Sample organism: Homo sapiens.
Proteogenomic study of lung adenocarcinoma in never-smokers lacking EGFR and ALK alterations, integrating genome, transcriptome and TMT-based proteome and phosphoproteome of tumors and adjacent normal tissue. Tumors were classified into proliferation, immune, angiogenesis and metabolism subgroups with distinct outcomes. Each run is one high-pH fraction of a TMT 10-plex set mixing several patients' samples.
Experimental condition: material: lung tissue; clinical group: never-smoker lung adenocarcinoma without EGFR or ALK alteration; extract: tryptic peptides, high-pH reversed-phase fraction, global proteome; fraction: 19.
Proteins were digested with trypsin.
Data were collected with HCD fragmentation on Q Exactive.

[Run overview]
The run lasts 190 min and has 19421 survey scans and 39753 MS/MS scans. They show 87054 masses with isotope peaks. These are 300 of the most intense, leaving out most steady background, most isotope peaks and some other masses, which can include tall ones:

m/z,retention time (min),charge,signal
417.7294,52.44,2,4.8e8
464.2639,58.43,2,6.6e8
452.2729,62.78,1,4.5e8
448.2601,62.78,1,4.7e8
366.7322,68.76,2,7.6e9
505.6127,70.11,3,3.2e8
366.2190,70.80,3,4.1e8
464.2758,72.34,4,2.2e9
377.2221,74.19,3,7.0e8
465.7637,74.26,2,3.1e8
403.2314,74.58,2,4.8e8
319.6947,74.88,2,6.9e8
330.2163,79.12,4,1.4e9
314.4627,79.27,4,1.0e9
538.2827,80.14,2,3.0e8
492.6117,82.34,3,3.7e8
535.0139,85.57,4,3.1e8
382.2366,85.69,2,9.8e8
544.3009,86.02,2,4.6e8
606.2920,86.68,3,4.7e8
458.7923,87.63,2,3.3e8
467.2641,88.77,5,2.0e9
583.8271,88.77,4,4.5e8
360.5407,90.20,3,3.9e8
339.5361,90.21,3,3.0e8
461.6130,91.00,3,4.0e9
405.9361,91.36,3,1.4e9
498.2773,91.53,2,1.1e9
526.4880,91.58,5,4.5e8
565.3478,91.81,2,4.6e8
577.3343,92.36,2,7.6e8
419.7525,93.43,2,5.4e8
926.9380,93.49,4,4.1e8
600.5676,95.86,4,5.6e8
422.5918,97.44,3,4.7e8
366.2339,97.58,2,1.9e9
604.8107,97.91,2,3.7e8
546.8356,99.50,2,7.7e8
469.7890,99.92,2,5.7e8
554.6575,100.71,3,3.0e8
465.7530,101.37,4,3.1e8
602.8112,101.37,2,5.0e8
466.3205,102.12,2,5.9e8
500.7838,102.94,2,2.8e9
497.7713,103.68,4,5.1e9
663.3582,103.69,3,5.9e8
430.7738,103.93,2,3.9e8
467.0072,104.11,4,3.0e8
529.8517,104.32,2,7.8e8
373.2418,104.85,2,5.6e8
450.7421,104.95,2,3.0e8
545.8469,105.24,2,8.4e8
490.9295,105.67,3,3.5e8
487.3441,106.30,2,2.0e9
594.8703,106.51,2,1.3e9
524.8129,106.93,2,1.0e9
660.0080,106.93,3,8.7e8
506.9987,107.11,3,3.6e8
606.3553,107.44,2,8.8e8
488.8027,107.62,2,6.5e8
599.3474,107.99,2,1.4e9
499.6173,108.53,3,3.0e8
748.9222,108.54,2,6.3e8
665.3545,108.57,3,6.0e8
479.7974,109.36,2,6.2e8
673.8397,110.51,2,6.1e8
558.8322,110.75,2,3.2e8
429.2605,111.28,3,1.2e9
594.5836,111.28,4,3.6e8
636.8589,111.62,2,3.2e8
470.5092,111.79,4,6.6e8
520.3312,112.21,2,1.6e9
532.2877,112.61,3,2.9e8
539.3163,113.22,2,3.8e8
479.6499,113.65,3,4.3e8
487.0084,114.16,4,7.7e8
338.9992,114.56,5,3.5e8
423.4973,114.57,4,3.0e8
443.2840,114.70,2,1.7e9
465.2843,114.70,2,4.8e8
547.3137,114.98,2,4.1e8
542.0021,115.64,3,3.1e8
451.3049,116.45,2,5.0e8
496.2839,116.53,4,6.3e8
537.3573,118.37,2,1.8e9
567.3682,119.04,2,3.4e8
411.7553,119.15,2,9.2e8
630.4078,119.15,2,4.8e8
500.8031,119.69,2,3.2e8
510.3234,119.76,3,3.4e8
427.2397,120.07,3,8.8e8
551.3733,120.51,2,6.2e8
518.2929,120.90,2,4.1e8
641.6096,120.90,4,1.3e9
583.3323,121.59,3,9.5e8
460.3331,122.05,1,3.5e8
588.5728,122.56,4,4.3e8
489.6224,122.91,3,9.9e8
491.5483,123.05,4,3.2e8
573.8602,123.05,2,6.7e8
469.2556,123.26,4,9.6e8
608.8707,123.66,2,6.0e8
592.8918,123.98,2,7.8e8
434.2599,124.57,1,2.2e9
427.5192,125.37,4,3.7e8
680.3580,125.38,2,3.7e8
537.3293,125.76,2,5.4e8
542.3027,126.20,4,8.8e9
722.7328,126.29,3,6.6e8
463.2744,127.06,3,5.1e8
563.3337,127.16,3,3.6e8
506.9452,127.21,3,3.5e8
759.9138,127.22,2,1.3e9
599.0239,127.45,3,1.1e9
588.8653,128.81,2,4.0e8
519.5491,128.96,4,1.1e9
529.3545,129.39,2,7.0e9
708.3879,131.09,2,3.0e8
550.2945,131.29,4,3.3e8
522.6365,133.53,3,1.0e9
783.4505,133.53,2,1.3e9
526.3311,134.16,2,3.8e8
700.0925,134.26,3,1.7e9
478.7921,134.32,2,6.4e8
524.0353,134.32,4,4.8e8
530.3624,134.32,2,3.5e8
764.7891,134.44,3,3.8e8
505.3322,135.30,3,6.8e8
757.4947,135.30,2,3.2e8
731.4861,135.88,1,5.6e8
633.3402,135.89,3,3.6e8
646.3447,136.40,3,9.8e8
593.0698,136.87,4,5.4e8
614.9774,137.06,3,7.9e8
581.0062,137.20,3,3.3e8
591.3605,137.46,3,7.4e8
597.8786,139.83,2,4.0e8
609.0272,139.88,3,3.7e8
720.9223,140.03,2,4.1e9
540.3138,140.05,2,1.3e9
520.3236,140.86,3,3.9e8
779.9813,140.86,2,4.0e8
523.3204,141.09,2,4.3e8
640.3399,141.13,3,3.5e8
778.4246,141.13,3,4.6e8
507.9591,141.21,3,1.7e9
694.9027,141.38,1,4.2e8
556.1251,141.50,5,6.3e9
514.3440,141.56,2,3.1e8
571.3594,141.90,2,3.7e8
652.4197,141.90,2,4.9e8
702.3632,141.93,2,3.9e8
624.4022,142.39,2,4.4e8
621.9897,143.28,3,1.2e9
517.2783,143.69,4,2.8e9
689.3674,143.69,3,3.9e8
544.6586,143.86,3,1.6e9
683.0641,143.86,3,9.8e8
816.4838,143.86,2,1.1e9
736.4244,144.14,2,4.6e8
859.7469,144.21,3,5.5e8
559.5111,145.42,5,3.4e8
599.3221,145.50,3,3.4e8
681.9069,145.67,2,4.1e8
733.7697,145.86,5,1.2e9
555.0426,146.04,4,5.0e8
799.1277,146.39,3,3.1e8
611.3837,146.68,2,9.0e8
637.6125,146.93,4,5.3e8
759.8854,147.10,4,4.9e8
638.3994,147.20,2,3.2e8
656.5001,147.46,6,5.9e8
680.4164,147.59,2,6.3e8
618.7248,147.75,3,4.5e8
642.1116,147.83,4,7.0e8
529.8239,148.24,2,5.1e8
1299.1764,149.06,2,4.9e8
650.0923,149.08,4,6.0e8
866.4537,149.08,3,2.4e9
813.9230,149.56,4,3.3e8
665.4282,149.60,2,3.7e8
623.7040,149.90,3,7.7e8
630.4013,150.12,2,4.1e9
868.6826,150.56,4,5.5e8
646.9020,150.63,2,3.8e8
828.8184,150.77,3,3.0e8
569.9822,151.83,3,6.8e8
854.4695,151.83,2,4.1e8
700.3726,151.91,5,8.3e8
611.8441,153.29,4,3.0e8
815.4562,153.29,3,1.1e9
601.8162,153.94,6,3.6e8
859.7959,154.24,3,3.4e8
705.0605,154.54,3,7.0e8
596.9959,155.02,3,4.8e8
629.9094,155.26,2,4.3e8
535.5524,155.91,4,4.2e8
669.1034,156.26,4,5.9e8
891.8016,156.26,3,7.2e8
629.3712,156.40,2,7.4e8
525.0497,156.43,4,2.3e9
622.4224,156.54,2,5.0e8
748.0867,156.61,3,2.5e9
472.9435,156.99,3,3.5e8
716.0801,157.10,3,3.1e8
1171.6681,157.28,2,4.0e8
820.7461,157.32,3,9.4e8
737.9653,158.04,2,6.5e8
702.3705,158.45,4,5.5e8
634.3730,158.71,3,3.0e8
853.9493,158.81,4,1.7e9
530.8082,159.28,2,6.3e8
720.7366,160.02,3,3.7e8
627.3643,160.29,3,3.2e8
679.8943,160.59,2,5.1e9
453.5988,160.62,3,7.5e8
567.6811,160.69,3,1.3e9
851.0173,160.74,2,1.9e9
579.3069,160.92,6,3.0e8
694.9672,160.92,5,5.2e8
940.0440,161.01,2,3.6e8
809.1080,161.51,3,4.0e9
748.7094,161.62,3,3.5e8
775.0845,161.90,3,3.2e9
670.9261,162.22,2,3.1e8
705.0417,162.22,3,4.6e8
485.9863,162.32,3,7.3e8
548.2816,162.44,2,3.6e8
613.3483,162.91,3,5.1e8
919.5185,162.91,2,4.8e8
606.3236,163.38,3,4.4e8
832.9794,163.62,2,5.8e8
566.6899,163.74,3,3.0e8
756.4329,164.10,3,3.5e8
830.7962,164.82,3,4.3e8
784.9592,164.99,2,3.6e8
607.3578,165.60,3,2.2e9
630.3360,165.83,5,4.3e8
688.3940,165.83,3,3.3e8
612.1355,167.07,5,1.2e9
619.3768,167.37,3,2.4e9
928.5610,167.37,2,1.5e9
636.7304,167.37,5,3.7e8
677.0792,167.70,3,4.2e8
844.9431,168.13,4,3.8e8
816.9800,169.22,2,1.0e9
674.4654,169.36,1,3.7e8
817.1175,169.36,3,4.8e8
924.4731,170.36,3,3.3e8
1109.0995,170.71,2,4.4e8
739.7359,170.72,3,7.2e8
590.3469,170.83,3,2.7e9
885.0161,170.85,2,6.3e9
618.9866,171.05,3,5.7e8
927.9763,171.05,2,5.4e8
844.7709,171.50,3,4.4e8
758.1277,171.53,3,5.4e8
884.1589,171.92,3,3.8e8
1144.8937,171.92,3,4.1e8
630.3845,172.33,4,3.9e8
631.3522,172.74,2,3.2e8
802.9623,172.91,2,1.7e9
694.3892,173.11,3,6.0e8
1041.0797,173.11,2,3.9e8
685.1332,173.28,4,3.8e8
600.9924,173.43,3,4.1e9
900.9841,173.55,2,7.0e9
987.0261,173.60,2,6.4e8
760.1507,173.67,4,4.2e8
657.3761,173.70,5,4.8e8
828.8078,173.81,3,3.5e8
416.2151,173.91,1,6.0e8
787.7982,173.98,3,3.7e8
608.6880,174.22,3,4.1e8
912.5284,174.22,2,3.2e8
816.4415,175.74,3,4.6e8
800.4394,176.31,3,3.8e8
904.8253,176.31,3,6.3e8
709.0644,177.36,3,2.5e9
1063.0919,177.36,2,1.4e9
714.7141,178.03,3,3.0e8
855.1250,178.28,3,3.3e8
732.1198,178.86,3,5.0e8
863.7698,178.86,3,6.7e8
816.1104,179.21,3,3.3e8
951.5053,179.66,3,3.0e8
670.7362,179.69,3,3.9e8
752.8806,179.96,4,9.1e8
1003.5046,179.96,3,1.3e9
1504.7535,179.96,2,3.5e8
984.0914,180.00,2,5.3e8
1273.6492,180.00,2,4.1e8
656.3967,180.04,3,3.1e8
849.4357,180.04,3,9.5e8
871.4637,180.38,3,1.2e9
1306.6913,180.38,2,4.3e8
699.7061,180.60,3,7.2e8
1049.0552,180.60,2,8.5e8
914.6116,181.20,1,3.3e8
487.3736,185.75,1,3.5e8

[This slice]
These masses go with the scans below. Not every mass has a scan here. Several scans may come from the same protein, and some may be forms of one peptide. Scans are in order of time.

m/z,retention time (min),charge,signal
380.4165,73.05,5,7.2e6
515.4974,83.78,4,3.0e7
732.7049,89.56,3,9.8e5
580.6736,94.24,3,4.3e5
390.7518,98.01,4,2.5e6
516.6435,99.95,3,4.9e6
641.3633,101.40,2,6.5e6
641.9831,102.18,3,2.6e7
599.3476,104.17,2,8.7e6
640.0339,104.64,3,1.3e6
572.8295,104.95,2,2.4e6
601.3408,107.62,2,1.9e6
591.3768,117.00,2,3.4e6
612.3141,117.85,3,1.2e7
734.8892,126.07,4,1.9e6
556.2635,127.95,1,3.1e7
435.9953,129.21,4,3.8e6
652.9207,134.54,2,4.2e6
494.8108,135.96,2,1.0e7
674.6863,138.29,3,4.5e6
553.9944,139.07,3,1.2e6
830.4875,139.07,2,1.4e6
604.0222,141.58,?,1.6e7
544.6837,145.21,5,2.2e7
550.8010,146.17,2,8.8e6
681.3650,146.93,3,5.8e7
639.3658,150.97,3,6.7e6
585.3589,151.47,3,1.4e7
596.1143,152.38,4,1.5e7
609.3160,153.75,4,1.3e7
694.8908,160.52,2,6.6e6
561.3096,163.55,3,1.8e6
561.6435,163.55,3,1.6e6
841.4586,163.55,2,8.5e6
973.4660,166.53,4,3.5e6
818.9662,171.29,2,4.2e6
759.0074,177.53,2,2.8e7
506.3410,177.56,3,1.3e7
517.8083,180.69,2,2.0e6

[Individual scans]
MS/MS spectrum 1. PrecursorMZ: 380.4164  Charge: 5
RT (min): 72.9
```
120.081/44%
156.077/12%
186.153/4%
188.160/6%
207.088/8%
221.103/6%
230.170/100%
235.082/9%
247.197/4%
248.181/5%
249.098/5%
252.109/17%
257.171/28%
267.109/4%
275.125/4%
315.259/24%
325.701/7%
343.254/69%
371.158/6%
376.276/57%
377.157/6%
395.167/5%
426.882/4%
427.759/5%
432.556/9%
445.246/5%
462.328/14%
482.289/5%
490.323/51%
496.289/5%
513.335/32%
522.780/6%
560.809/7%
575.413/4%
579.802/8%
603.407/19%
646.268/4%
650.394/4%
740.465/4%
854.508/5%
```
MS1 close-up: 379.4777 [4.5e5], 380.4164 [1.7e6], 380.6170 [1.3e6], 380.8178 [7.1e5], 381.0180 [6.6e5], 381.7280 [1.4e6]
Labelled peaks: 120.081 is immonium F | 230.170 is whole tag | 249.098 is internal HE-H2O | 252.109 is internal HN | 257.171 is y2^2+ | 267.109 is internal HE | 275.125 is internal HH | 315.259 is a1 | 325.701 is y3^2+ | 343.254 is b1 | 376.276 is y1 | 377.157 is internal HEQ-H2O | 395.167 is internal HEQ | 427.759 is b5^2+ | 432.556 is y8^3+ | 445.246 is y5-H2O^2+ | 462.328 is a2 | 490.323 is b2 | 496.289 is b6^2+ | 513.335 is y2 | 522.780 is y6^2+ | 560.809 is b7^2+ | 575.413 is a3 | 579.802 is y7^2+ | 603.407 is b3 | 650.394 is y3 | 740.465 is b4 | 854.508 is b5
Putative peptide: (tmt)-LFIHNHEQHHK(tmt), 99%
Source protein: Procollagen-lysine,2-oxoglutarate 5-dioxygenase 1 (PLOD1, Q02809)

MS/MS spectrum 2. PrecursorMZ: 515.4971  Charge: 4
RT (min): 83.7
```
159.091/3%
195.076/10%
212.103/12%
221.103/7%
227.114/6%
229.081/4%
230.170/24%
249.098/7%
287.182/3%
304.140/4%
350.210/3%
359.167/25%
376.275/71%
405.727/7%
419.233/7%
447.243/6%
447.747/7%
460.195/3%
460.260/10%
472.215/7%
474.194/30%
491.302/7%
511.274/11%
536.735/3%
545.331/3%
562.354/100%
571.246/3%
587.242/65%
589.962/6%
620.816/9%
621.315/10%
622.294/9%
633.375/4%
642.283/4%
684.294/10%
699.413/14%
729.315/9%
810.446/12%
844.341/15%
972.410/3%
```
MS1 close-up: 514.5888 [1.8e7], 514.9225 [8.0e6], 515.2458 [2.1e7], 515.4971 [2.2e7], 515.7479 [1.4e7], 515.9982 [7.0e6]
Labelled peaks: 159.091 is immonium W | 229.081 is b2 | 230.170 is whole tag | 350.210 is y3^2+ | 359.167 is internal DSR | 376.275 is y1 | 405.727 is y4-NH3^2+ | 472.215 is b4 | 474.194 is internal DSRD | 545.331 is y2-NH3 | 562.354 is y2 | 587.242 is b5 | 684.294 is b6 | 699.413 is y3 | 810.446 is y4-NH3
Putative peptide: (ac)-ADSRDPASDQM(ox)QHWK(tmt), 90%
Source protein: Catalase (CAT, P04040)

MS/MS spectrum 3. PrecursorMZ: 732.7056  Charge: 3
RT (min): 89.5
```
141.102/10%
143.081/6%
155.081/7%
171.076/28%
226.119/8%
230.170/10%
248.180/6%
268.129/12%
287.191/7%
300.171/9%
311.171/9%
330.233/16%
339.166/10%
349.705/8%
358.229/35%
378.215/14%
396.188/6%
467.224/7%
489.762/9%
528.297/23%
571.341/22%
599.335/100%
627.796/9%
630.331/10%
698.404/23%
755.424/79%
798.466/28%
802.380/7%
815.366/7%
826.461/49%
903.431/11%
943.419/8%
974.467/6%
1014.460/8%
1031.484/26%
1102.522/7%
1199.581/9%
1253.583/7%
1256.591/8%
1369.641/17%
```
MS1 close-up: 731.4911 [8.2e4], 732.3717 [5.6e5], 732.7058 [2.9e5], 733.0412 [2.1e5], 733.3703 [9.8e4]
Labelled peaks: -
Putative peptide: unidentified

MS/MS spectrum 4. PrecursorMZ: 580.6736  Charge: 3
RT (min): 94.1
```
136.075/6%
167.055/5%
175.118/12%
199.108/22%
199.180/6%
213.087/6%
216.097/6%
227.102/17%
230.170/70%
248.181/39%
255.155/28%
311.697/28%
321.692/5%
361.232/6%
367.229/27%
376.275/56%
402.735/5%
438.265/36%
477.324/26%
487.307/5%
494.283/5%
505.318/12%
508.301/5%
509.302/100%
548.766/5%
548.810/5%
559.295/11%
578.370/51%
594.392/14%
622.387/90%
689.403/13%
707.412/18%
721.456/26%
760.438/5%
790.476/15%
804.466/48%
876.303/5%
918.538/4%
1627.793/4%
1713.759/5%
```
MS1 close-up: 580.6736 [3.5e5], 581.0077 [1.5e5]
Labelled peaks: 199.108 is internal PE-CO | 216.097 is internal SQ | 227.102 is internal PE | 230.170 is whole tag | 255.155 is b3^2+ | 311.697 is b4^2+ | 361.232 is b5^2+ | 367.229 is b1 | 376.275 is y1 | 402.735 is y5^2+ | 438.265 is b2 | 477.324 is y2 | 508.301 is b8-H2O^2+ | 509.302 is b3 | 578.370 is y3 | 594.392 is a4 | 622.387 is b4 | 689.403 is y4-H2O | 707.412 is y4 | 721.456 is b5 | 790.476 is b6-H2O | 804.466 is y5 | 918.538 is b7-H2O
Putative peptide: (tmt)-HAALVSQPETTK(tmt), 99%
Source protein: Microtubule-associated protein 2 (MAP2, P11137)

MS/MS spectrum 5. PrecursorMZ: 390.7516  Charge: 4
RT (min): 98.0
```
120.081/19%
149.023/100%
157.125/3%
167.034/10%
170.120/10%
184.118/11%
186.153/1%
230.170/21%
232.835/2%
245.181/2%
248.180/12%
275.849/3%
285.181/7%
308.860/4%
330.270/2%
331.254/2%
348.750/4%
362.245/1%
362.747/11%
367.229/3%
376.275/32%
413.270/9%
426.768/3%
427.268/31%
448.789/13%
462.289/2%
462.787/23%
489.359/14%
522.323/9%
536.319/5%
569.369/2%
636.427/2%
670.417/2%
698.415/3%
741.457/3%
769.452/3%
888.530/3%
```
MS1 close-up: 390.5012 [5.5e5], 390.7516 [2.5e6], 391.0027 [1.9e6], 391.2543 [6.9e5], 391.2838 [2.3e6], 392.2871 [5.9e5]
Labelled peaks: 120.081 is immonium F | 184.118 is b1^2+ | 230.170 is whole tag | 245.181 is y2^2+ | 285.181 is b3^3+ | 308.860 is b4^3+ | 362.747 is b2^2+ | 367.229 is b1 | 376.275 is y1 | 427.268 is b3^2+ | 462.787 is b4^2+ | 489.359 is y2 | 536.319 is b5^2+ | 636.427 is y3
Putative peptide: (tmt)-HK(tmt)EAFLK(tmt), 99%
Source protein: Dihydrolipoyllysine-residue succinyltransferase component of 2-oxoglutarate dehydrogenase complex, mitochondrial (DLST, P36957)

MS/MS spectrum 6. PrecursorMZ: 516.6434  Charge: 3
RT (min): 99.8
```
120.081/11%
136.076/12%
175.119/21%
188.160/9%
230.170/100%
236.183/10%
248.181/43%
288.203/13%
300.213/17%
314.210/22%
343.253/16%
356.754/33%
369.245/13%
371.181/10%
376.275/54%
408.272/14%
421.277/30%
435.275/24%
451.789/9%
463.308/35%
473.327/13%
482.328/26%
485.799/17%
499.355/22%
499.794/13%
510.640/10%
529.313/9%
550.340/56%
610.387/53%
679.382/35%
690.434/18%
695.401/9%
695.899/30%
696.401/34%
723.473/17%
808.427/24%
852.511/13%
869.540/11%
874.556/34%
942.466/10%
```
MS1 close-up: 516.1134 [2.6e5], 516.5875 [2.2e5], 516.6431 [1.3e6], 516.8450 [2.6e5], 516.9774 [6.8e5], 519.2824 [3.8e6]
Labelled peaks: 230.170 is whole tag | 314.210 is b3^2+ | 376.275 is y1 | 435.275 is b5^2+ | 463.308 is y2 | 482.328 is b2-NH3 | 499.355 is b2 | 499.794 is b6^2+ | 510.640 is precursor-H2O^3+ | 550.340 is y3 | 610.387 is b3-NH3 | 679.382 is y4 | 723.473 is b4-NH3 | 808.427 is y5 | 852.511 is b5-NH3 | 869.540 is b5
Putative peptide: (tmt)-RLQIEESSK(tmt), 99%
Source protein: General transcription factor IIF subunit 2 (GTF2F2, P13984)

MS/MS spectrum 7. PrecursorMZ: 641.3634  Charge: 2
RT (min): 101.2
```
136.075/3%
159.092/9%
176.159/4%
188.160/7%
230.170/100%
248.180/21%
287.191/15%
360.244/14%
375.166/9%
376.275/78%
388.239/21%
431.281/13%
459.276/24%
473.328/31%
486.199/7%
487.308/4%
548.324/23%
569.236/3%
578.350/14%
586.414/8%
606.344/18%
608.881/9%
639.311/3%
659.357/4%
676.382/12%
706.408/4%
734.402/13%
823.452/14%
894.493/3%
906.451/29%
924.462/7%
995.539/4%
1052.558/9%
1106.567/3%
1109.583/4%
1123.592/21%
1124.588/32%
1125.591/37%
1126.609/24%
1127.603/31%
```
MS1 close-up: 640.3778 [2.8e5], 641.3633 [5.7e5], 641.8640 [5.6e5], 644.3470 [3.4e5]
Labelled peaks: 230.170 is whole tag | 287.191 is b1 | 360.244 is a2 | 376.275 is y1 | 388.239 is b2 | 431.281 is a3 | 459.276 is b3 | 548.324 is y3 | 578.350 is a4 | 606.344 is b4 | 659.357 is y4-NH3 | 676.382 is y4 | 706.408 is a5 | 734.402 is b5 | 823.452 is y5 | 894.493 is y6 | 906.451 is b7 | 995.539 is y7
Putative peptide: (tmt)-GTAFQGDK(tmt), 99%
Source protein: Prolyl endopeptidase FAP (FAP, Q12884)

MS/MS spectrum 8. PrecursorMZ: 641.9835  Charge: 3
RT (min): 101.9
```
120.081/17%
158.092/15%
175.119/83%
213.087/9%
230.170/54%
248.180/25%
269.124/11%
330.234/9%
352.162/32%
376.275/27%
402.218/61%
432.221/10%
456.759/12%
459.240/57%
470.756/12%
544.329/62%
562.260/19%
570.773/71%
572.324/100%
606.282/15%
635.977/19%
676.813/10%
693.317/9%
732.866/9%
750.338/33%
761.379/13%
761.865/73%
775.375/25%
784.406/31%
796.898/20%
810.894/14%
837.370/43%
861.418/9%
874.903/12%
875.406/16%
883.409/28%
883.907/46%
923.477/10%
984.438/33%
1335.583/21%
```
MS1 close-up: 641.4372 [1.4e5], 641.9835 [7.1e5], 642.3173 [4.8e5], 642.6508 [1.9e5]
Labelled peaks: 120.081 is immonium F | 158.092 is y1-NH3 | 175.119 is y1 | 213.087 is internal PD | 230.170 is whole tag | 402.218 is b2 | 432.221 is y4 | 459.240 is b3 | 470.756 is b7^2+ | 544.329 is a4 | 562.260 is y11-NH3^2+ | 570.773 is y11^2+ | 572.324 is b4 | 606.282 is y6 | 635.977 is precursor-H2O^3+ | 676.813 is y13^2+ | 693.317 is y7 | 750.338 is y8 | 761.865 is y15^2+ | 775.375 is b14^2+ | 784.406 is b6 | 810.894 is b15^2+ | 837.370 is y9 | 923.477 is b7-NH3 | 984.438 is y10 | 1335.583 is y13-NH3
Putative peptide: (tmt)-GDGIPDRFSGSSSGAER, 99%
Source protein: Immunoglobulin lambda variable 4-69 (IGLV4-69, A0A075B6H9)

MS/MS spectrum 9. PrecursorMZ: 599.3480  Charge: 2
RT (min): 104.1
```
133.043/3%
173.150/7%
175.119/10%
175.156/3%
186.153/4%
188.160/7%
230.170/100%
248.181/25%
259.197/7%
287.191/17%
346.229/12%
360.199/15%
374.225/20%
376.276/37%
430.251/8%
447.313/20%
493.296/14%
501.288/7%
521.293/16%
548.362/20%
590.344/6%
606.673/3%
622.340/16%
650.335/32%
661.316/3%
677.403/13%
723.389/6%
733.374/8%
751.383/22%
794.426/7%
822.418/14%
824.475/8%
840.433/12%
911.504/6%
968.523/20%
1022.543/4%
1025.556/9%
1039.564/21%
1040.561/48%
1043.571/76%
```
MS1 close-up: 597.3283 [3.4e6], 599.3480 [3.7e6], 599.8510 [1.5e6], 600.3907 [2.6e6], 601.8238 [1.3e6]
Labelled peaks: 230.170 is whole tag | 259.197 is a1 | 287.191 is b1 | 346.229 is a2 | 374.225 is b2 | 376.276 is y1 | 447.313 is y2 | 493.296 is a3 | 521.293 is b3 | 548.362 is y3 | 590.344 is precursor-H2O^2+ | 622.340 is a4 | 650.335 is b4 | 677.403 is y4 | 723.389 is a5 | 733.374 is b5-H2O | 751.383 is b5 | 794.426 is a6 | 822.418 is b6 | 824.475 is y5 | 911.504 is y6
Putative peptide: (tmt)-GSFETAK(tmt), 99%
Source protein: UBX domain-containing protein 7 (UBXN7, O94888)

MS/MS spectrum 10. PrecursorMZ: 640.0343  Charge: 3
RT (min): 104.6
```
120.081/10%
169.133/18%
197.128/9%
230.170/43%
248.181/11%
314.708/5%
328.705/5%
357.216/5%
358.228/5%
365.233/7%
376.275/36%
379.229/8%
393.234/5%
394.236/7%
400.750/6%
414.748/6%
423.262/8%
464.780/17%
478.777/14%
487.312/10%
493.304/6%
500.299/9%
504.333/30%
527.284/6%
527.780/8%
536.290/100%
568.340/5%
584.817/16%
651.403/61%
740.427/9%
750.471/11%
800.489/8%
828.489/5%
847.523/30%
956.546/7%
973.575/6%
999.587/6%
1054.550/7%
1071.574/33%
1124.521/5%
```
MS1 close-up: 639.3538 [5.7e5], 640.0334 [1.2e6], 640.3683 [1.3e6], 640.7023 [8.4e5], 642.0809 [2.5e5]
Labelled peaks: 120.081 is immonium F | 169.133 is internal PV-CO | 197.128 is internal PV | 230.170 is whole tag | 328.705 is b4^2+ | 376.275 is y1 | 379.229 is b5^2+ | 414.748 is b6^2+ | 478.777 is b7^2+ | 487.312 is y2-NH3 | 504.333 is y2 | 527.284 is b8-H2O^2+ | 527.780 is b8-NH3^2+ | 536.290 is b8^2+ | 568.340 is b3-NH3 | 584.817 is b9^2+ | 651.403 is y3 | 740.427 is b5-NH3 | 750.471 is y4 | 800.489 is a6 | 828.489 is b6 | 847.523 is y5 | 956.546 is b7 | 1054.550 is b8-NH3 | 1071.574 is b8
Putative peptide: (tmt)-RAQATAQDPVFQK(tmt), 99%
Source protein: Transformation/transcription domain-associated protein (TRRAP, Q9Y4A5)

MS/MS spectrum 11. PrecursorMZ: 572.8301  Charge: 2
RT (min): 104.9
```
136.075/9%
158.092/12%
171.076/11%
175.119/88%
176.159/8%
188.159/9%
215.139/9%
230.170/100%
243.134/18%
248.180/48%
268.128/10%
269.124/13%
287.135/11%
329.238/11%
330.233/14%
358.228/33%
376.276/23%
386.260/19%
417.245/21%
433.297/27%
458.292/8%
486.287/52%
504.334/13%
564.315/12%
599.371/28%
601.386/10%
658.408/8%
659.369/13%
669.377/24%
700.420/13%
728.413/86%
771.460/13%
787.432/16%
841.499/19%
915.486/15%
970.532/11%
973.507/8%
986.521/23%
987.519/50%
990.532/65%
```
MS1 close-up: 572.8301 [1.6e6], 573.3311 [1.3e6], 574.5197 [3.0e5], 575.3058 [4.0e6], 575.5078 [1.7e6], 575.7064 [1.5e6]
Labelled peaks: 158.092 is y1-NH3 | 175.119 is y1 | 215.139 is internal LE-CO | 230.170 is whole tag | 243.134 is internal LE | 287.135 is y2-NH3 | 330.233 is a1 | 358.228 is b1 | 417.245 is y3 | 458.292 is a2 | 486.287 is b2 | 564.315 is precursor-NH3^2+ | 599.371 is b3 | 659.369 is y5 | 700.420 is a4 | 728.413 is b4 | 787.432 is y6 | 841.499 is b5 | 970.532 is b6
Putative peptide: (tmt)-QQLELER, 45%; (tmt)-QQLEIER, 25%; (tmt)-QQIEIER, 25%
Source protein: Serine/threonine-protein kinase N1 (PKN1, Q16512) (or a close relative)

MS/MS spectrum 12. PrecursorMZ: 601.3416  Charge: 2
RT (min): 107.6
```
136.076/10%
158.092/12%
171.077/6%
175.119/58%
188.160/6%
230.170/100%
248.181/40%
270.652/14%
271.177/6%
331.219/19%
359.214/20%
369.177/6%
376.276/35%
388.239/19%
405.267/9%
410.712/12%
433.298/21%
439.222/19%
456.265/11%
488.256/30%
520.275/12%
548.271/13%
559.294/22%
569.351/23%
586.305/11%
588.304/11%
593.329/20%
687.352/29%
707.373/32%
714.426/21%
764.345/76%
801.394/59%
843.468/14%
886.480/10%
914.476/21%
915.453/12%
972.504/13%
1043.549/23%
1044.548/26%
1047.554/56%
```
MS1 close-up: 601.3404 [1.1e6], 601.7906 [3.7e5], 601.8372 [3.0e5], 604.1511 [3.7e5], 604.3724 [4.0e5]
Labelled peaks: 158.092 is y1-NH3 | 175.119 is y1 | 230.170 is whole tag | 271.177 is y2-NH3 | 331.219 is a1 | 359.214 is b1 | 488.256 is b2 | 559.294 is b3 | 687.352 is b4 | 714.426 is y6 | 801.394 is b5 | 843.468 is y7 | 886.480 is a6 | 914.476 is b6
Putative peptide: (tmt)-EEAQNLIR, 99%
Source protein: ATP-dependent DNA helicase Q5 (RECQL5, O94762)

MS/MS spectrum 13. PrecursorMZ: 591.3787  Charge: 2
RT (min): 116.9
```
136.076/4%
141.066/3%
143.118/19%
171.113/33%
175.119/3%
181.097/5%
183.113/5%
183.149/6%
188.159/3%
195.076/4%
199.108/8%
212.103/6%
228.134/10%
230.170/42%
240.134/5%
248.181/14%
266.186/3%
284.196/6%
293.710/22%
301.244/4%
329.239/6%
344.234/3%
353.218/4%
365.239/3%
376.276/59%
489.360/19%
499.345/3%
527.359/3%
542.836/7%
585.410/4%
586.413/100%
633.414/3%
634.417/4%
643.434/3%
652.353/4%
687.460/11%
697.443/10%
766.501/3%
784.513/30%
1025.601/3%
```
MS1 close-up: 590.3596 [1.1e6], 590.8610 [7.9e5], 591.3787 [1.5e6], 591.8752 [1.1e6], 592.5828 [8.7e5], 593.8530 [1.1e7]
Labelled peaks: 143.118 is a2 | 171.113 is b2 | 181.097 is internal PT-H2O | 199.108 is internal PT | 212.103 is internal NP | 228.134 is internal LN | 230.170 is whole tag | 266.186 is b3-H2O | 284.196 is b3 | 344.234 is y4^2+ | 376.276 is y1 | 489.360 is y2 | 586.413 is y3 | 687.460 is y4 | 766.501 is y5-H2O | 784.513 is y5
Putative peptide: AVLNPTPIK(tmt), 99%
Source protein: Rho-related GTP-binding protein RhoG (RHOG, P84095)

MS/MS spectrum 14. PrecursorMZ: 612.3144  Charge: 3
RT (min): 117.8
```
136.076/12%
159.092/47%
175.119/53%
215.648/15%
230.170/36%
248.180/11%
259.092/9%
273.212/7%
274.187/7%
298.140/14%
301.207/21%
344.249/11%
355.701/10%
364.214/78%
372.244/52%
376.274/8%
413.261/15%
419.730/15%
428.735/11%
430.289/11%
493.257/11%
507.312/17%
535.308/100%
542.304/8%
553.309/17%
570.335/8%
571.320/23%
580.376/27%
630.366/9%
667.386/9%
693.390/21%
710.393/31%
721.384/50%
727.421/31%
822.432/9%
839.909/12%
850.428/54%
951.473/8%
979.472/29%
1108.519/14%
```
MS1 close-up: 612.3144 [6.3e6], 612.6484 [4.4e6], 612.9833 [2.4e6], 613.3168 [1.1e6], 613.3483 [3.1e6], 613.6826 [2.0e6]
Labelled peaks: 136.076 is immonium Y | 159.092 is immonium W | 175.119 is y1 | 215.648 is y3^2+ | 230.170 is whole tag | 259.092 is internal EE | 273.212 is a1 | 298.140 is internal EPA | 301.207 is b1 | 344.249 is a2 | 355.701 is y6-NH3^2+ | 364.214 is y6^2+ | 372.244 is b2 | 413.261 is y3-NH3 | 419.730 is y7-H2O^2+ | 428.735 is y7^2+ | 430.289 is y3 | 493.257 is y8^2+ | 507.312 is a3 | 535.308 is b3 | 542.304 is y4-NH3 | 553.309 is internal PAEVR | 630.366 is y5 | 693.390 is a4 | 710.393 is y6-NH3 | 721.384 is b4 | 727.421 is y6 | 822.432 is a5 | 850.428 is b5 | 951.473 is a6 | 979.472 is b6 | 1108.519 is b7
Putative peptide: (tmt)-AAYWEEEPAEVRR, 99%
Source protein: SEC23-interacting protein (SEC23IP, Q9Y6Y8)

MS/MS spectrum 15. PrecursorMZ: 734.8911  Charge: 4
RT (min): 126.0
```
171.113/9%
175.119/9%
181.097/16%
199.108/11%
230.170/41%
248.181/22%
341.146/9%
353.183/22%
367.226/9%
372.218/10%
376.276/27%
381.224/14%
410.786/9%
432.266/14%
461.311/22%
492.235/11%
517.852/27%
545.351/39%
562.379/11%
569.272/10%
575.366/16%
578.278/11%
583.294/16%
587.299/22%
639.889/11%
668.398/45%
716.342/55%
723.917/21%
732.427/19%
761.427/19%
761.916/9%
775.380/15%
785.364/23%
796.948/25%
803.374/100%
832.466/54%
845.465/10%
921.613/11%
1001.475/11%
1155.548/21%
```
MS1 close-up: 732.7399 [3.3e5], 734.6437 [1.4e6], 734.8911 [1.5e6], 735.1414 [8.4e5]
Labelled peaks: 171.113 is internal VA | 181.097 is internal PT-H2O | 199.108 is internal PT | 230.170 is whole tag | 376.276 is y1 | 410.786 is y3^2+ | 461.311 is y4^2+ | 517.852 is y5^2+ | 575.366 is y6^2+ | 587.299 is b3 | 639.889 is y7^2+ | 668.398 is y8^2+ | 716.342 is b4 | 723.917 is y9-NH3^2+ | 732.427 is y9^2+ | 775.380 is a5 | 785.364 is b5-H2O | 796.948 is y10^2+ | 803.374 is b5 | 832.466 is y11^2+ | 921.613 is y4 | 1001.475 is b7 | 1155.548 is b9-H2O
Putative peptide: (tmt)-NNEESPTATVAEQGEDITSK(tmt)K(tmt) picked at isotope +1, 99%
Source protein: Peptidyl-prolyl cis-trans isomerase FKBP5 (FKBP5, Q13451)

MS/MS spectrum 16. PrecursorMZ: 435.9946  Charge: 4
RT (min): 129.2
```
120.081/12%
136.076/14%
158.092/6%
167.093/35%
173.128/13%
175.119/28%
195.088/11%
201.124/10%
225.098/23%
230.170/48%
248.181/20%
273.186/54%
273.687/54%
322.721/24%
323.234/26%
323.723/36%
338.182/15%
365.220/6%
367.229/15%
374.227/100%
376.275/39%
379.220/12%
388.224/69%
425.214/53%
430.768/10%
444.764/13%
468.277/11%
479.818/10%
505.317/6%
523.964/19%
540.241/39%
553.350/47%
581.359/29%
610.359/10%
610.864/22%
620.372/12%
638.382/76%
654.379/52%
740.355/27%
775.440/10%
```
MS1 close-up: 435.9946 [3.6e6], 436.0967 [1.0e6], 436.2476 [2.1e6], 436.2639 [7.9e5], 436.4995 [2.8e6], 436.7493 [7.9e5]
Labelled peaks: 136.076 is immonium Y | 158.092 is y1-NH3 | 175.119 is y1 | 230.170 is whole tag | 338.182 is y2 | 367.229 is b1 | 379.220 is b5-H2O^2+ | 388.224 is b5^2+ | 425.214 is y3 | 444.764 is b6^2+ | 468.277 is b2 | 540.241 is y4 | 581.359 is b3 | 620.372 is b4-H2O | 638.382 is b4 | 740.355 is y6 | 775.440 is b5
Putative peptide: (tmt)-HTLGHLLSLDSYR, 99%
Source protein: Procollagen-lysine,2-oxoglutarate 5-dioxygenase 1 (PLOD1, Q02809)

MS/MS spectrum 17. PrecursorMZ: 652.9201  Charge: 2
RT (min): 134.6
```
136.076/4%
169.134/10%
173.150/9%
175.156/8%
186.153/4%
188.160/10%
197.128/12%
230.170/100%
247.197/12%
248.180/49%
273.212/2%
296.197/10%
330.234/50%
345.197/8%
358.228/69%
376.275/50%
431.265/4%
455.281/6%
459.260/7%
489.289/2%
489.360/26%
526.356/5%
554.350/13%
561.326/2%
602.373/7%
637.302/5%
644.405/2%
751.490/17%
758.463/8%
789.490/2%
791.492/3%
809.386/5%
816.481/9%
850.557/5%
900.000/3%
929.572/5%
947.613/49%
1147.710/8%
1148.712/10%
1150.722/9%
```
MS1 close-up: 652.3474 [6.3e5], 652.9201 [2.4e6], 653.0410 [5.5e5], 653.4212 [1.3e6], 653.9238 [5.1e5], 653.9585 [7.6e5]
Labelled peaks: 136.076 is immonium Y | 169.134 is internal PV-CO | 197.128 is internal PV | 230.170 is whole tag | 296.197 is internal PVV | 330.234 is a1 | 358.228 is b1 | 376.275 is y1 | 455.281 is b2 | 459.260 is internal PVVY | 489.360 is y2 | 526.356 is a3 | 554.350 is b3 | 644.405 is precursor-NH3^2+ | 751.490 is y4 | 816.481 is b5 | 850.557 is y5 | 929.572 is b6 | 947.613 is y6
Putative peptide: (tmt)-QPVVYLK(tmt), 95%
Source protein: General transcription factor IIF subunit 2 (GTF2F2, P13984)

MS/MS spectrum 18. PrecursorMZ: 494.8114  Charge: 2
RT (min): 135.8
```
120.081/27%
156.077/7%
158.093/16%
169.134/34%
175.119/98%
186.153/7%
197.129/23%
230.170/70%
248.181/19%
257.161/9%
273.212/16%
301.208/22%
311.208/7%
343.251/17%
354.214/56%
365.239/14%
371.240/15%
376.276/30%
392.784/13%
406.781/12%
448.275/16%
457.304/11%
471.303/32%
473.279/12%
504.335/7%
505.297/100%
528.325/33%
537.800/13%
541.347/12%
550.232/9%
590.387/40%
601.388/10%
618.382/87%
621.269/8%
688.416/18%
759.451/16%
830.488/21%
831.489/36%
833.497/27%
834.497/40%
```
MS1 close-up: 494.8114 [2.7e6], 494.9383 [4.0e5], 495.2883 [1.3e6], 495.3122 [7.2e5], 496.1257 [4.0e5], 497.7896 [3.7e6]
Labelled peaks: 120.081 is immonium F | 158.093 is y1-NH3 | 169.134 is internal PV-CO | 175.119 is y1 | 197.129 is internal PV | 230.170 is whole tag | 257.161 is y2-NH3 | 273.212 is a1 | 301.208 is b1 | 354.214 is y3-NH3 | 371.240 is y3 | 448.275 is b2 | 505.297 is b3 | 541.347 is y5 | 590.387 is a4 | 618.382 is b4 | 688.416 is y6
Putative peptide: (tmt)-AFGIPVR, 99%
Source protein: Cyclin-dependent kinase 5 (CDK5, Q00535)

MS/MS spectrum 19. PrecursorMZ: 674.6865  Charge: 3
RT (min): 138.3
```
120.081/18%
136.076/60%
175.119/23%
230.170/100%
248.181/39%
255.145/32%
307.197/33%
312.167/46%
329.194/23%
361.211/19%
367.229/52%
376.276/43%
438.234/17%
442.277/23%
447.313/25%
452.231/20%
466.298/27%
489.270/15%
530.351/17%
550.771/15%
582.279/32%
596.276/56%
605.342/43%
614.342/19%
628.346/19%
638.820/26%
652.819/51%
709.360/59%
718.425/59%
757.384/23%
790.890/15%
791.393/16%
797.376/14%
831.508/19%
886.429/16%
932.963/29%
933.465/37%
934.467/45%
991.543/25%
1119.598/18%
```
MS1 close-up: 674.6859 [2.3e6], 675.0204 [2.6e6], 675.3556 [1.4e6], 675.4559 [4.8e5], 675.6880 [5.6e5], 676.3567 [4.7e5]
Labelled peaks: 136.076 is immonium Y | 175.119 is y1 | 230.170 is whole tag | 255.145 is y2-NH3 | 312.167 is y3-NH3 | 329.194 is y3 | 361.211 is b1 | 442.277 is y4 | 452.231 is b5^2+ | 489.270 is b2 | 596.276 is b7^2+ | 605.342 is y5 | 628.346 is b3-NH3 | 652.819 is b8^2+ | 709.360 is b9^2+ | 718.425 is y6 | 757.384 is b4-NH3 | 790.890 is b10^2+ | 791.393 is b10^2+ 13C | 831.508 is y7 | 886.429 is b5-NH3 | 991.543 is y8 | 1119.598 is y9
Putative peptide: (tmt)-MQREEQC(cam)ILYLGPR, 99%
Source protein: Peptidyl-prolyl cis-trans isomerase FKBP5 (FKBP5, Q13451)

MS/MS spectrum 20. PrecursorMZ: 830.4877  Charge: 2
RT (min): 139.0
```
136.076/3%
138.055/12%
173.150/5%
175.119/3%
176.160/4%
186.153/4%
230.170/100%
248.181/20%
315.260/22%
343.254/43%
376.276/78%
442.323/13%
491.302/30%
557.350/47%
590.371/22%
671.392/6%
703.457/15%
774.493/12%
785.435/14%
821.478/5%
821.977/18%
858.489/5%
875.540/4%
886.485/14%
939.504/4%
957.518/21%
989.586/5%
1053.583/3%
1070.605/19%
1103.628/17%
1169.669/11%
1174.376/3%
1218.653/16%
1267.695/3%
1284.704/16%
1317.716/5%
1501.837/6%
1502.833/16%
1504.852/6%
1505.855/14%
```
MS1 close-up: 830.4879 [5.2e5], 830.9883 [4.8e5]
Labelled peaks: 230.170 is whole tag | 315.260 is a1 | 343.254 is b1 | 376.276 is y1 | 442.323 is b2 | 491.302 is y2 | 557.350 is b3 | 590.371 is y3 | 671.392 is b4 | 703.457 is y4 | 774.493 is y5 | 785.435 is b5 | 821.478 is precursor-H2O^2+ | 821.977 is precursor-NH3^2+ | 858.489 is a6 | 875.540 is y6 | 886.485 is b6 | 939.504 is b7-H2O | 957.518 is b7 | 989.586 is y7 | 1053.583 is b8-NH3 | 1070.605 is b8 | 1103.628 is y8 | 1169.669 is b9 | 1218.653 is y9 | 1284.704 is b10 | 1317.716 is y10
Putative peptide: (tmt)-LVDNNTALVDK(tmt), 99%
Source protein: Microtubule-associated tumor suppressor 1 (MTUS1, Q9ULD2)

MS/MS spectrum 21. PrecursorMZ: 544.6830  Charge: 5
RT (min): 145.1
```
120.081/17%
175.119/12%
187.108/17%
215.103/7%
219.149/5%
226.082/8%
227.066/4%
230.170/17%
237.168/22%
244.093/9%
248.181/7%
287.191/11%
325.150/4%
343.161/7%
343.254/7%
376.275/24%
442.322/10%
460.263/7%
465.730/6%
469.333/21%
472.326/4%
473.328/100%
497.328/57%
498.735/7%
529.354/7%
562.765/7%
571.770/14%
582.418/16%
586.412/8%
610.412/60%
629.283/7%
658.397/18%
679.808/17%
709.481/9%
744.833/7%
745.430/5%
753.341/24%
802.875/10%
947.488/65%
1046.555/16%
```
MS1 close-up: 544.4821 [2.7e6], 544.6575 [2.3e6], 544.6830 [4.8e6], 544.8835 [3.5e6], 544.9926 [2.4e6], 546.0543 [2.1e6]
Labelled peaks: 120.081 is immonium F | 175.119 is y1 | 230.170 is whole tag | 287.191 is b1 | 343.161 is internal VQD | 460.263 is y3 | 465.730 is y7^2+ | 469.333 is a3 | 497.328 is b3 | 582.418 is a4 | 610.412 is b4 | 709.481 is b5
Putative peptide: (tmt)-GPLLVQDVVFTDEM(ox)AHFDRER, 90%
Source protein: Catalase (CAT, P04040)

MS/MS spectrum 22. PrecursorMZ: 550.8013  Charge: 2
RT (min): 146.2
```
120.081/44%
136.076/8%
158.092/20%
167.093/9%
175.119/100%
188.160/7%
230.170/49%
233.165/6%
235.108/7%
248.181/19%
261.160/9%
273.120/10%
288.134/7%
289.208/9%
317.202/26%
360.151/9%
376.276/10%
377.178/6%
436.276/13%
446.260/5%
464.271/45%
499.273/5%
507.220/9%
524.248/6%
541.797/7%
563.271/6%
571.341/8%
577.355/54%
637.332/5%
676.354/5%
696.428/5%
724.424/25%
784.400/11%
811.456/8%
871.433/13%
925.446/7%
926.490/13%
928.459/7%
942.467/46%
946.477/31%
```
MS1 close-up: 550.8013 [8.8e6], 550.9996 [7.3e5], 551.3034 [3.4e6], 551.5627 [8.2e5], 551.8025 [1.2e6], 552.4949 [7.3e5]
Labelled peaks: 120.081 is immonium F | 158.092 is y1-NH3 | 175.119 is y1 | 230.170 is whole tag | 233.165 is internal FL-CO | 235.108 is internal FS | 261.160 is internal FL | 273.120 is y2-NH3 | 289.208 is a1 | 317.202 is b1 | 360.151 is y3-NH3 | 377.178 is y3 | 436.276 is a2 | 446.260 is b2-H2O | 464.271 is b2 | 507.220 is y4-NH3 | 524.248 is y4 | 541.797 is precursor-H2O^2+ | 577.355 is b3 | 637.332 is y5 | 696.428 is a4 | 724.424 is b4 | 784.400 is y6 | 811.456 is b5 | 926.490 is b6
Putative peptide: (tmt)-SFLFSDR, 99%
Source protein: Catalase (CAT, P04040)

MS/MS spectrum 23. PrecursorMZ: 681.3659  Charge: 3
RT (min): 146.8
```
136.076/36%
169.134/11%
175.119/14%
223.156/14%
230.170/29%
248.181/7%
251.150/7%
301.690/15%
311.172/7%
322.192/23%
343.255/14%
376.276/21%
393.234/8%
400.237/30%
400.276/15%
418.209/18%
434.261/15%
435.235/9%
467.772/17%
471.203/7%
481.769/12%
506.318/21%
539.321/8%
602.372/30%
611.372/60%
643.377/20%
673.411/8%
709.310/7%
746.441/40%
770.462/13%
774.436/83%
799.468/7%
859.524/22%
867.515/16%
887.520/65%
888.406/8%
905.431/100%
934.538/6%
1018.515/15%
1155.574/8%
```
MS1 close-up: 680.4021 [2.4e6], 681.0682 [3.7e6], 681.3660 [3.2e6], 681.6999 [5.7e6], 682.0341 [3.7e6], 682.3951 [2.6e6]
Labelled peaks: 136.076 is immonium Y | 175.119 is y1 | 223.156 is internal LH-CO | 230.170 is whole tag | 251.150 is internal LH | 311.172 is internal PVN | 343.255 is b1 | 400.276 is b2 | 418.209 is y3-NH3 | 435.235 is y3 | 471.203 is internal PVNC(cam) | 611.372 is b4 | 709.310 is y5 | 746.441 is a5 | 774.436 is b5 | 859.524 is a6 | 887.520 is b6 | 888.406 is y7-NH3 | 905.431 is y7 | 1018.515 is y8 | 1155.574 is y9
Putative peptide: (tmt)-LGPNYLHIPVNC(cam)PYR, 99%
Source protein: Catalase (CAT, P04040)

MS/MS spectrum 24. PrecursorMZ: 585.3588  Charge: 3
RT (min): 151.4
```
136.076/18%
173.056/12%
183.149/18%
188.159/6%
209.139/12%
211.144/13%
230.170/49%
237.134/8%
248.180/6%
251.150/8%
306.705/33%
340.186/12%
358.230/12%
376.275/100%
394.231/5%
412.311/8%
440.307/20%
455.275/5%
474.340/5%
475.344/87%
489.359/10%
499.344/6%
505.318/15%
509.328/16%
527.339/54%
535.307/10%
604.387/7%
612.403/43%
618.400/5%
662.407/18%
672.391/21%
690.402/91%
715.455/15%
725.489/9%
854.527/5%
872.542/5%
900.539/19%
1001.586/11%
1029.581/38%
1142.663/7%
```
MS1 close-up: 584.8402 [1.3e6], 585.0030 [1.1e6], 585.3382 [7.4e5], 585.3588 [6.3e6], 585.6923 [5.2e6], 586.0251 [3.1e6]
Labelled peaks: -
Putative peptide: unidentified

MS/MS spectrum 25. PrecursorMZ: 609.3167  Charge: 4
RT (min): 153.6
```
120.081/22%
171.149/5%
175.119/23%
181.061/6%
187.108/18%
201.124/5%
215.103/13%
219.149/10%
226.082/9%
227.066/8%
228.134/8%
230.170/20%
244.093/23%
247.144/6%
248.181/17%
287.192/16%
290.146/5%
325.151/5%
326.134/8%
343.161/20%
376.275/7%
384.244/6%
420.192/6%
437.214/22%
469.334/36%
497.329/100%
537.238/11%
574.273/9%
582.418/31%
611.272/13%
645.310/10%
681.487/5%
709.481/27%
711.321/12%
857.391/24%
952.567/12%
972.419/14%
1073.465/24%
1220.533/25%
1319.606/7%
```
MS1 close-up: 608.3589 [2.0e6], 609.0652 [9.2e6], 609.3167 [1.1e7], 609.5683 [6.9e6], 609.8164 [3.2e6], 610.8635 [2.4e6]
Relative to scan 21, the neutral mass is about 285.14 Da lighter. Recurring here: that scan's b1, b3, b5 and y1.
Labelled peaks: 120.081 is immonium F | 175.119 is y1 | 187.108 is internal DV-CO | 215.103 is internal DV | 219.149 is internal VF-CO | 228.134 is internal VQ | 230.170 is whole tag | 244.093 is internal QD | 247.144 is internal VF | 287.192 is b1 | 290.146 is y2 | 343.161 is internal VQD | 384.244 is b2 | 420.192 is y3-NH3 | 437.214 is y3 | 469.334 is a3 | 497.329 is b3 | 574.273 is y4 | 645.310 is y5 | 681.487 is a5 | 709.481 is b5 | 857.391 is y7-CH4SO | 952.567 is b7 | 972.419 is y8-CH4SO | 1073.465 is y9-CH4SO | 1220.533 is y10-CH4SO | 1319.606 is y11-CH4SO
Putative peptide: (tmt)-GPLLVQDVVFTDEM(ox)AHFDR, 90%
Source protein: Catalase (CAT, P04040)

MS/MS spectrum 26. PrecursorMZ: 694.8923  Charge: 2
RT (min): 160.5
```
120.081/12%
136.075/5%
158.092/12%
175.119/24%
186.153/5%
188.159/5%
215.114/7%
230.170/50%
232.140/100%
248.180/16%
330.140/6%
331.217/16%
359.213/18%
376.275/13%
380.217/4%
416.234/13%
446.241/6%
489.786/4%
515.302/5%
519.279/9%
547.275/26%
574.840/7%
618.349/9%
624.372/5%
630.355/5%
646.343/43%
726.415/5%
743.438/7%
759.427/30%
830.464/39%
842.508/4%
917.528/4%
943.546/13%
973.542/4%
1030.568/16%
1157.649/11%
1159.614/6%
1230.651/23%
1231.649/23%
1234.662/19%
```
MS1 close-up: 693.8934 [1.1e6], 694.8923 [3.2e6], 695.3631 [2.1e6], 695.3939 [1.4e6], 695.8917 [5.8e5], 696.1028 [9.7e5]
Labelled peaks: 158.092 is y1-NH3 | 175.119 is y1 | 215.114 is y2-NH3 | 230.170 is whole tag | 232.140 is y2 | 330.140 is y3-NH3 | 331.217 is a1 | 359.213 is b1 | 416.234 is b2 | 519.279 is a3 | 547.275 is b3 | 618.349 is a4 | 630.355 is y6 | 646.343 is b4 | 726.415 is y7-NH3 | 743.438 is y7 | 759.427 is b5 | 830.464 is b6 | 842.508 is y8 | 943.546 is b7 | 973.542 is y9 | 1030.568 is y10 | 1157.649 is b9
Putative peptide: (tmt)-EGMVIALVDGR, 99%
Source protein: Prolyl endopeptidase FAP (FAP, Q12884)

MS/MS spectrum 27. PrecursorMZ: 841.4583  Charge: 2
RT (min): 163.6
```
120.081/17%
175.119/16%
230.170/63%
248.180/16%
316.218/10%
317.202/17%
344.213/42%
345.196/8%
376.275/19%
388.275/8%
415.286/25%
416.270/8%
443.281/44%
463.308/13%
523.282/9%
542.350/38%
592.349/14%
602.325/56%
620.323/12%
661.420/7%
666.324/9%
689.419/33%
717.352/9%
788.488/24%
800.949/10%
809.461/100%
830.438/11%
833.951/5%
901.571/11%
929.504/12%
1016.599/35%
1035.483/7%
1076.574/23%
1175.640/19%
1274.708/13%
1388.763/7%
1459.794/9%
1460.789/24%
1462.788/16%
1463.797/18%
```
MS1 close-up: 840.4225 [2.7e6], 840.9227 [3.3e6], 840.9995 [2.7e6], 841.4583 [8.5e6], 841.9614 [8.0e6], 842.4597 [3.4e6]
Labelled peaks: 120.081 is immonium F | 175.119 is y1 | 230.170 is whole tag | 316.218 is a1 | 344.213 is b1 | 415.286 is a2 | 443.281 is b2 | 542.350 is b3 | 602.325 is y6-CH4SO | 620.323 is y11^2+ | 661.420 is a4 | 666.324 is y6 | 689.419 is b4 | 717.352 is y7-CH4SO | 788.488 is b5 | 809.461 is precursor-CH4SO^2+ | 830.438 is y8-CH4SO | 901.571 is b6 | 929.504 is y9-CH4SO | 1016.599 is b7 | 1076.574 is y10-CH4SO | 1175.640 is y11-CH4SO | 1274.708 is y12-CH4SO
Putative peptide: (tmt)-NVVFVIDISGSM(ox)R, 99%
Source protein: Inter-alpha-trypsin inhibitor heavy chain H1 (ITIH1, P19827)

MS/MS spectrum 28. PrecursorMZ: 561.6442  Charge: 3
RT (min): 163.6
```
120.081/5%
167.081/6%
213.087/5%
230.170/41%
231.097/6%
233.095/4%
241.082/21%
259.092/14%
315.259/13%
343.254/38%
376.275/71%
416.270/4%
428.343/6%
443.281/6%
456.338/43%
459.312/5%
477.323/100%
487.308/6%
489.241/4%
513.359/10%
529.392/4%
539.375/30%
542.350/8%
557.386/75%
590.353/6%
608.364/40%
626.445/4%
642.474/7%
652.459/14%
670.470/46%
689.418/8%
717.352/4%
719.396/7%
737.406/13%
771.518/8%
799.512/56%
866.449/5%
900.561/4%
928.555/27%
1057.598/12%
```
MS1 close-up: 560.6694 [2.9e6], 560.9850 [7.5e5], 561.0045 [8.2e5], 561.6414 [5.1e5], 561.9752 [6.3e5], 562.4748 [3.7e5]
Labelled peaks: -
Putative peptide: no confident match

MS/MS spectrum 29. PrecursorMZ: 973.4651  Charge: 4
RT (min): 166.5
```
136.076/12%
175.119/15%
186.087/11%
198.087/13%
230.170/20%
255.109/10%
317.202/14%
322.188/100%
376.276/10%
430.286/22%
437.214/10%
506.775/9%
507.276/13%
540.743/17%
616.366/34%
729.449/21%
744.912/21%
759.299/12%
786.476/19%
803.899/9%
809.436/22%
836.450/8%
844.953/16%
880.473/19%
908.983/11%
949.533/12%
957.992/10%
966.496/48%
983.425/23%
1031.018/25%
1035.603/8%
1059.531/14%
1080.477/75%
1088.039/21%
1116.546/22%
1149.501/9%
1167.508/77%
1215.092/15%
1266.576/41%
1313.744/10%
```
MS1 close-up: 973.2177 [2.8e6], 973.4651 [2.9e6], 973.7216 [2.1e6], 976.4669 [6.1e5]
Labelled peaks: 136.076 is immonium Y | 175.119 is y1 | 186.087 is internal GQ | 230.170 is whole tag | 317.202 is b1 | 322.188 is y2 | 430.286 is b2 | 437.214 is y3 | 540.743 is y9^2+ | 616.366 is b3 | 729.449 is b4 | 786.476 is b5 | 949.533 is b6 | 983.425 is y8 | 1080.477 is y9 | 1149.501 is y10-H2O | 1167.508 is y10 | 1266.576 is y11
Putative peptide: (tmt)-SLWIGYSFLM(ox)HTAAGDEGGGQSLVSPGSC(cam)LEDFR picked at isotope +1, 90%

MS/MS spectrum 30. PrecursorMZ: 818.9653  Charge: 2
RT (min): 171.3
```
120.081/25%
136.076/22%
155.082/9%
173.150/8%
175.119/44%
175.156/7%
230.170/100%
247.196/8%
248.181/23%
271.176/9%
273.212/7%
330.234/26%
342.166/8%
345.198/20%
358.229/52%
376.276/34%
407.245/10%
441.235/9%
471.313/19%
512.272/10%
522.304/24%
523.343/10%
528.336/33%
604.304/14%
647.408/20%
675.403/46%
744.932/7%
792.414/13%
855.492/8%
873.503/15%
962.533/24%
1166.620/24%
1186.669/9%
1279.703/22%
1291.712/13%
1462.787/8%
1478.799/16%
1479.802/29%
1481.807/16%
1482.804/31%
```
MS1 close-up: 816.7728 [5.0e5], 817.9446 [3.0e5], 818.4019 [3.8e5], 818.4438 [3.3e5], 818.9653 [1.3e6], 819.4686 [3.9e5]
Labelled peaks: 120.081 is immonium F | 136.076 is immonium Y | 175.119 is y1 | 230.170 is whole tag | 271.176 is y2-NH3 | 330.234 is a1 | 358.229 is b1 | 441.235 is internal PTLE | 471.313 is b2 | 512.272 is internal PTLEA | 522.304 is y4 | 528.336 is b3 | 647.408 is a4 | 675.403 is b4 | 855.492 is b6-H2O | 873.503 is b6 | 962.533 is y8 | 1166.620 is y10 | 1186.669 is b9 | 1279.703 is y11
Putative peptide: (tmt)-QLGFPTLEAYLR, 99%
Source protein: Tudor domain-containing protein 7 (TDRD7, Q8NHU6)

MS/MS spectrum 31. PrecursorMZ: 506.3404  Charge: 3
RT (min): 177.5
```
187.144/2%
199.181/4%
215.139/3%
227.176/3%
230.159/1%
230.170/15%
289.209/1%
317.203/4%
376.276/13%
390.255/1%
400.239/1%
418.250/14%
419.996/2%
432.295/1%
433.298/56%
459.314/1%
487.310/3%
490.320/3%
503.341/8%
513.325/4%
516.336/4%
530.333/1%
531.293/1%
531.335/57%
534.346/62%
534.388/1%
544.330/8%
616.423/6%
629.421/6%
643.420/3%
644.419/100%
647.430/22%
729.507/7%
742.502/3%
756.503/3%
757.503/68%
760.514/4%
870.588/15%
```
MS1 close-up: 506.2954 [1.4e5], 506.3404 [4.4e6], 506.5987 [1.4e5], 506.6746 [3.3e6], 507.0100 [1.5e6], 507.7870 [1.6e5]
Labelled peaks: 187.144 is internal TL-CO | 199.181 is internal LL-CO | 215.139 is internal TL | 227.176 is internal LL | 230.170 is whole tag | 289.209 is a1 | 317.203 is b1 | 376.276 is y1 | 390.255 is a2 | 400.239 is b2-H2O | 418.250 is b2 | 433.298 is y2 | 503.341 is a3 | 513.325 is b3-H2O | 516.336 is y3-H2O | 531.335 is b3 | 534.346 is y3 | 616.423 is a4 | 629.421 is y4-H2O | 644.419 is b4 | 647.430 is y4 | 729.507 is a5 | 742.502 is y5-H2O | 757.503 is b5 | 760.514 is y5 | 870.588 is b6
Putative peptide: (tmt)-STLLLLLTGK(tmt), 99%
Source protein: ATP-binding cassette sub-family F member 1 (ABCF1, Q8NE71)

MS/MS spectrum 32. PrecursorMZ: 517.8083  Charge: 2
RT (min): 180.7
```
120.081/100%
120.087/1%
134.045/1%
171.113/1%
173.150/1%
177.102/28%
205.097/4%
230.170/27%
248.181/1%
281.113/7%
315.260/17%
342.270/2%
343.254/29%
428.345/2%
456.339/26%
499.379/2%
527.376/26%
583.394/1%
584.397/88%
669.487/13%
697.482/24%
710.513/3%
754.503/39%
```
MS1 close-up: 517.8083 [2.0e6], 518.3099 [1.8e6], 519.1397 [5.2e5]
Labelled peaks: 120.081 is immonium F | 134.045 is y1 | 171.113 is internal GL | 177.102 is internal GF-CO | 205.097 is internal GF | 230.170 is whole tag | 281.113 is y2 | 315.260 is a1 | 343.254 is b1 | 428.345 is a2 | 456.339 is b2 | 499.379 is a3 | 527.376 is b3 | 584.397 is b4 | 669.487 is a5 | 697.482 is b5 | 754.503 is b6
Putative peptide: (tmt)-ILAGLGFD, 99%
Source protein: ATP-binding cassette sub-family F member 1 (ABCF1, Q8NE71)

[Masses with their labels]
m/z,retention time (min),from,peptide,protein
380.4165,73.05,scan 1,(tmt)-LFIHNHEQHHK(tmt),PLOD1
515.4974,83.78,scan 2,(ac)-ADSRDPASDQM(ox)QHWK(tmt),CAT
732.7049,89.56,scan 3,unlabelled,-
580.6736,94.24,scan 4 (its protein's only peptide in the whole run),(tmt)-HAALVSQPETTK(tmt),MAP2 (rests on one peptide)
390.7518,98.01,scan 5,(tmt)-HK(tmt)EAFLK(tmt),DLST
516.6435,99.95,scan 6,(tmt)-RLQIEESSK(tmt),GTF2F2
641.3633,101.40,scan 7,(tmt)-GTAFQGDK(tmt),FAP
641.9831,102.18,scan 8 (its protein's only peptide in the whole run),(tmt)-GDGIPDRFSGSSSGAER,IGLV4-69 (rests on one peptide)
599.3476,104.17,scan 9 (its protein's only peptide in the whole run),(tmt)-GSFETAK(tmt),UBXN7 (rests on one peptide)
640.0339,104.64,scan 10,(tmt)-RAQATAQDPVFQK(tmt),TRRAP
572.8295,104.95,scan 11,(tmt)-QQLELER (I or L uncertain),PKN1 (or a close relative)
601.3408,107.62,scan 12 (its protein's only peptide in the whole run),(tmt)-EEAQNLIR,RECQL5 (rests on one peptide)
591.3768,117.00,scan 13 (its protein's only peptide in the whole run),AVLNPTPIK(tmt),RHOG (rests on one peptide)
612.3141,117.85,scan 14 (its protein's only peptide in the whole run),(tmt)-AAYWEEEPAEVRR,SEC23IP (rests on one peptide)
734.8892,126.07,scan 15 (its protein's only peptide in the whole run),(tmt)-NNEESPTATVAEQGEDITSK(tmt)K(tmt) picked at isotope +1,FKBP5 (rests on one peptide)
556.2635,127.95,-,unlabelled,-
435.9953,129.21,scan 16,(tmt)-HTLGHLLSLDSYR,PLOD1
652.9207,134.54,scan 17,(tmt)-QPVVYLK(tmt),GTF2F2
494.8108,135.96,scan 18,(tmt)-AFGIPVR,CDK5
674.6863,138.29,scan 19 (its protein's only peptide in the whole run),(tmt)-MQREEQC(cam)ILYLGPR,FKBP5 (rests on one peptide)
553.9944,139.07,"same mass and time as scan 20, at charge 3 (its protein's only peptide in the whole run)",(tmt)-LVDNNTALVDK(tmt),MTUS1 (rests on one peptide)
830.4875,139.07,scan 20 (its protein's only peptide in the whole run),(tmt)-LVDNNTALVDK(tmt),MTUS1 (rests on one peptide)
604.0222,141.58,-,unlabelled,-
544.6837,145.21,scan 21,(tmt)-GPLLVQDVVFTDEM(ox)AHFDRER,CAT
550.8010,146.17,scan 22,(tmt)-SFLFSDR,CAT
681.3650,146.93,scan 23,(tmt)-LGPNYLHIPVNC(cam)PYR,CAT
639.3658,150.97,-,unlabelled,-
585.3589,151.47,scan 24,unlabelled,-
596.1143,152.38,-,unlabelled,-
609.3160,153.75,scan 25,(tmt)-GPLLVQDVVFTDEM(ox)AHFDR,CAT
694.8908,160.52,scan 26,(tmt)-EGMVIALVDGR,FAP
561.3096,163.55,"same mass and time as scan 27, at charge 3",(tmt)-NVVFVIDISGSM(ox)R,ITIH1
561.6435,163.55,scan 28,unlabelled,-
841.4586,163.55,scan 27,(tmt)-NVVFVIDISGSM(ox)R,ITIH1
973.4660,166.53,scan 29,(tmt)-SLWIGYSFLM(ox)HTAAGDEGGGQSLVSPGSC(cam)LEDFR picked at isotope +1,-
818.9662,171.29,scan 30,(tmt)-QLGFPTLEAYLR,TDRD7
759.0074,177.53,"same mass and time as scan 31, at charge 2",(tmt)-STLLLLLTGK(tmt),ABCF1
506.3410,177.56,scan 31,(tmt)-STLLLLLTGK(tmt),ABCF1
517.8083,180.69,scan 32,(tmt)-ILAGLGFD,ABCF1

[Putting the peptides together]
- Scans 1 and 16: 2 peptides of Procollagen-lysine,2-oxoglutarate 5-dioxygenase 1 (PLOD1, Q02809). These scans cover residues 320-330 and 500-512 of its 727 residues.
- Scans 2, 21, 22, 23 and 25: 5 peptides of Catalase (CAT, P04040). These scans cover residues 2-16, 48-68, 197-203 and 366-380 of its 527 residues.
- Scans 6 and 17: 2 peptides of General transcription factor IIF subunit 2 (GTF2F2, P13984). These scans cover residues 129-137 and 208-214 of its 249 residues.
- Scans 7 and 26: 2 peptides of Prolyl endopeptidase FAP (FAP, Q12884). These scans cover residues 565-583 of its 760 residues.
- Scans 15 and 19: 2 peptides of Peptidyl-prolyl cis-trans isomerase FKBP5 (FKBP5, Q13451). These scans cover residues 9-29 and 209-222 of its 457 residues.
- Scans 31 and 32: 2 peptides of ATP-binding cassette sub-family F member 1 (ABCF1, Q8NE71). These scans cover residues 434-441 and 665-674 of its 845 residues.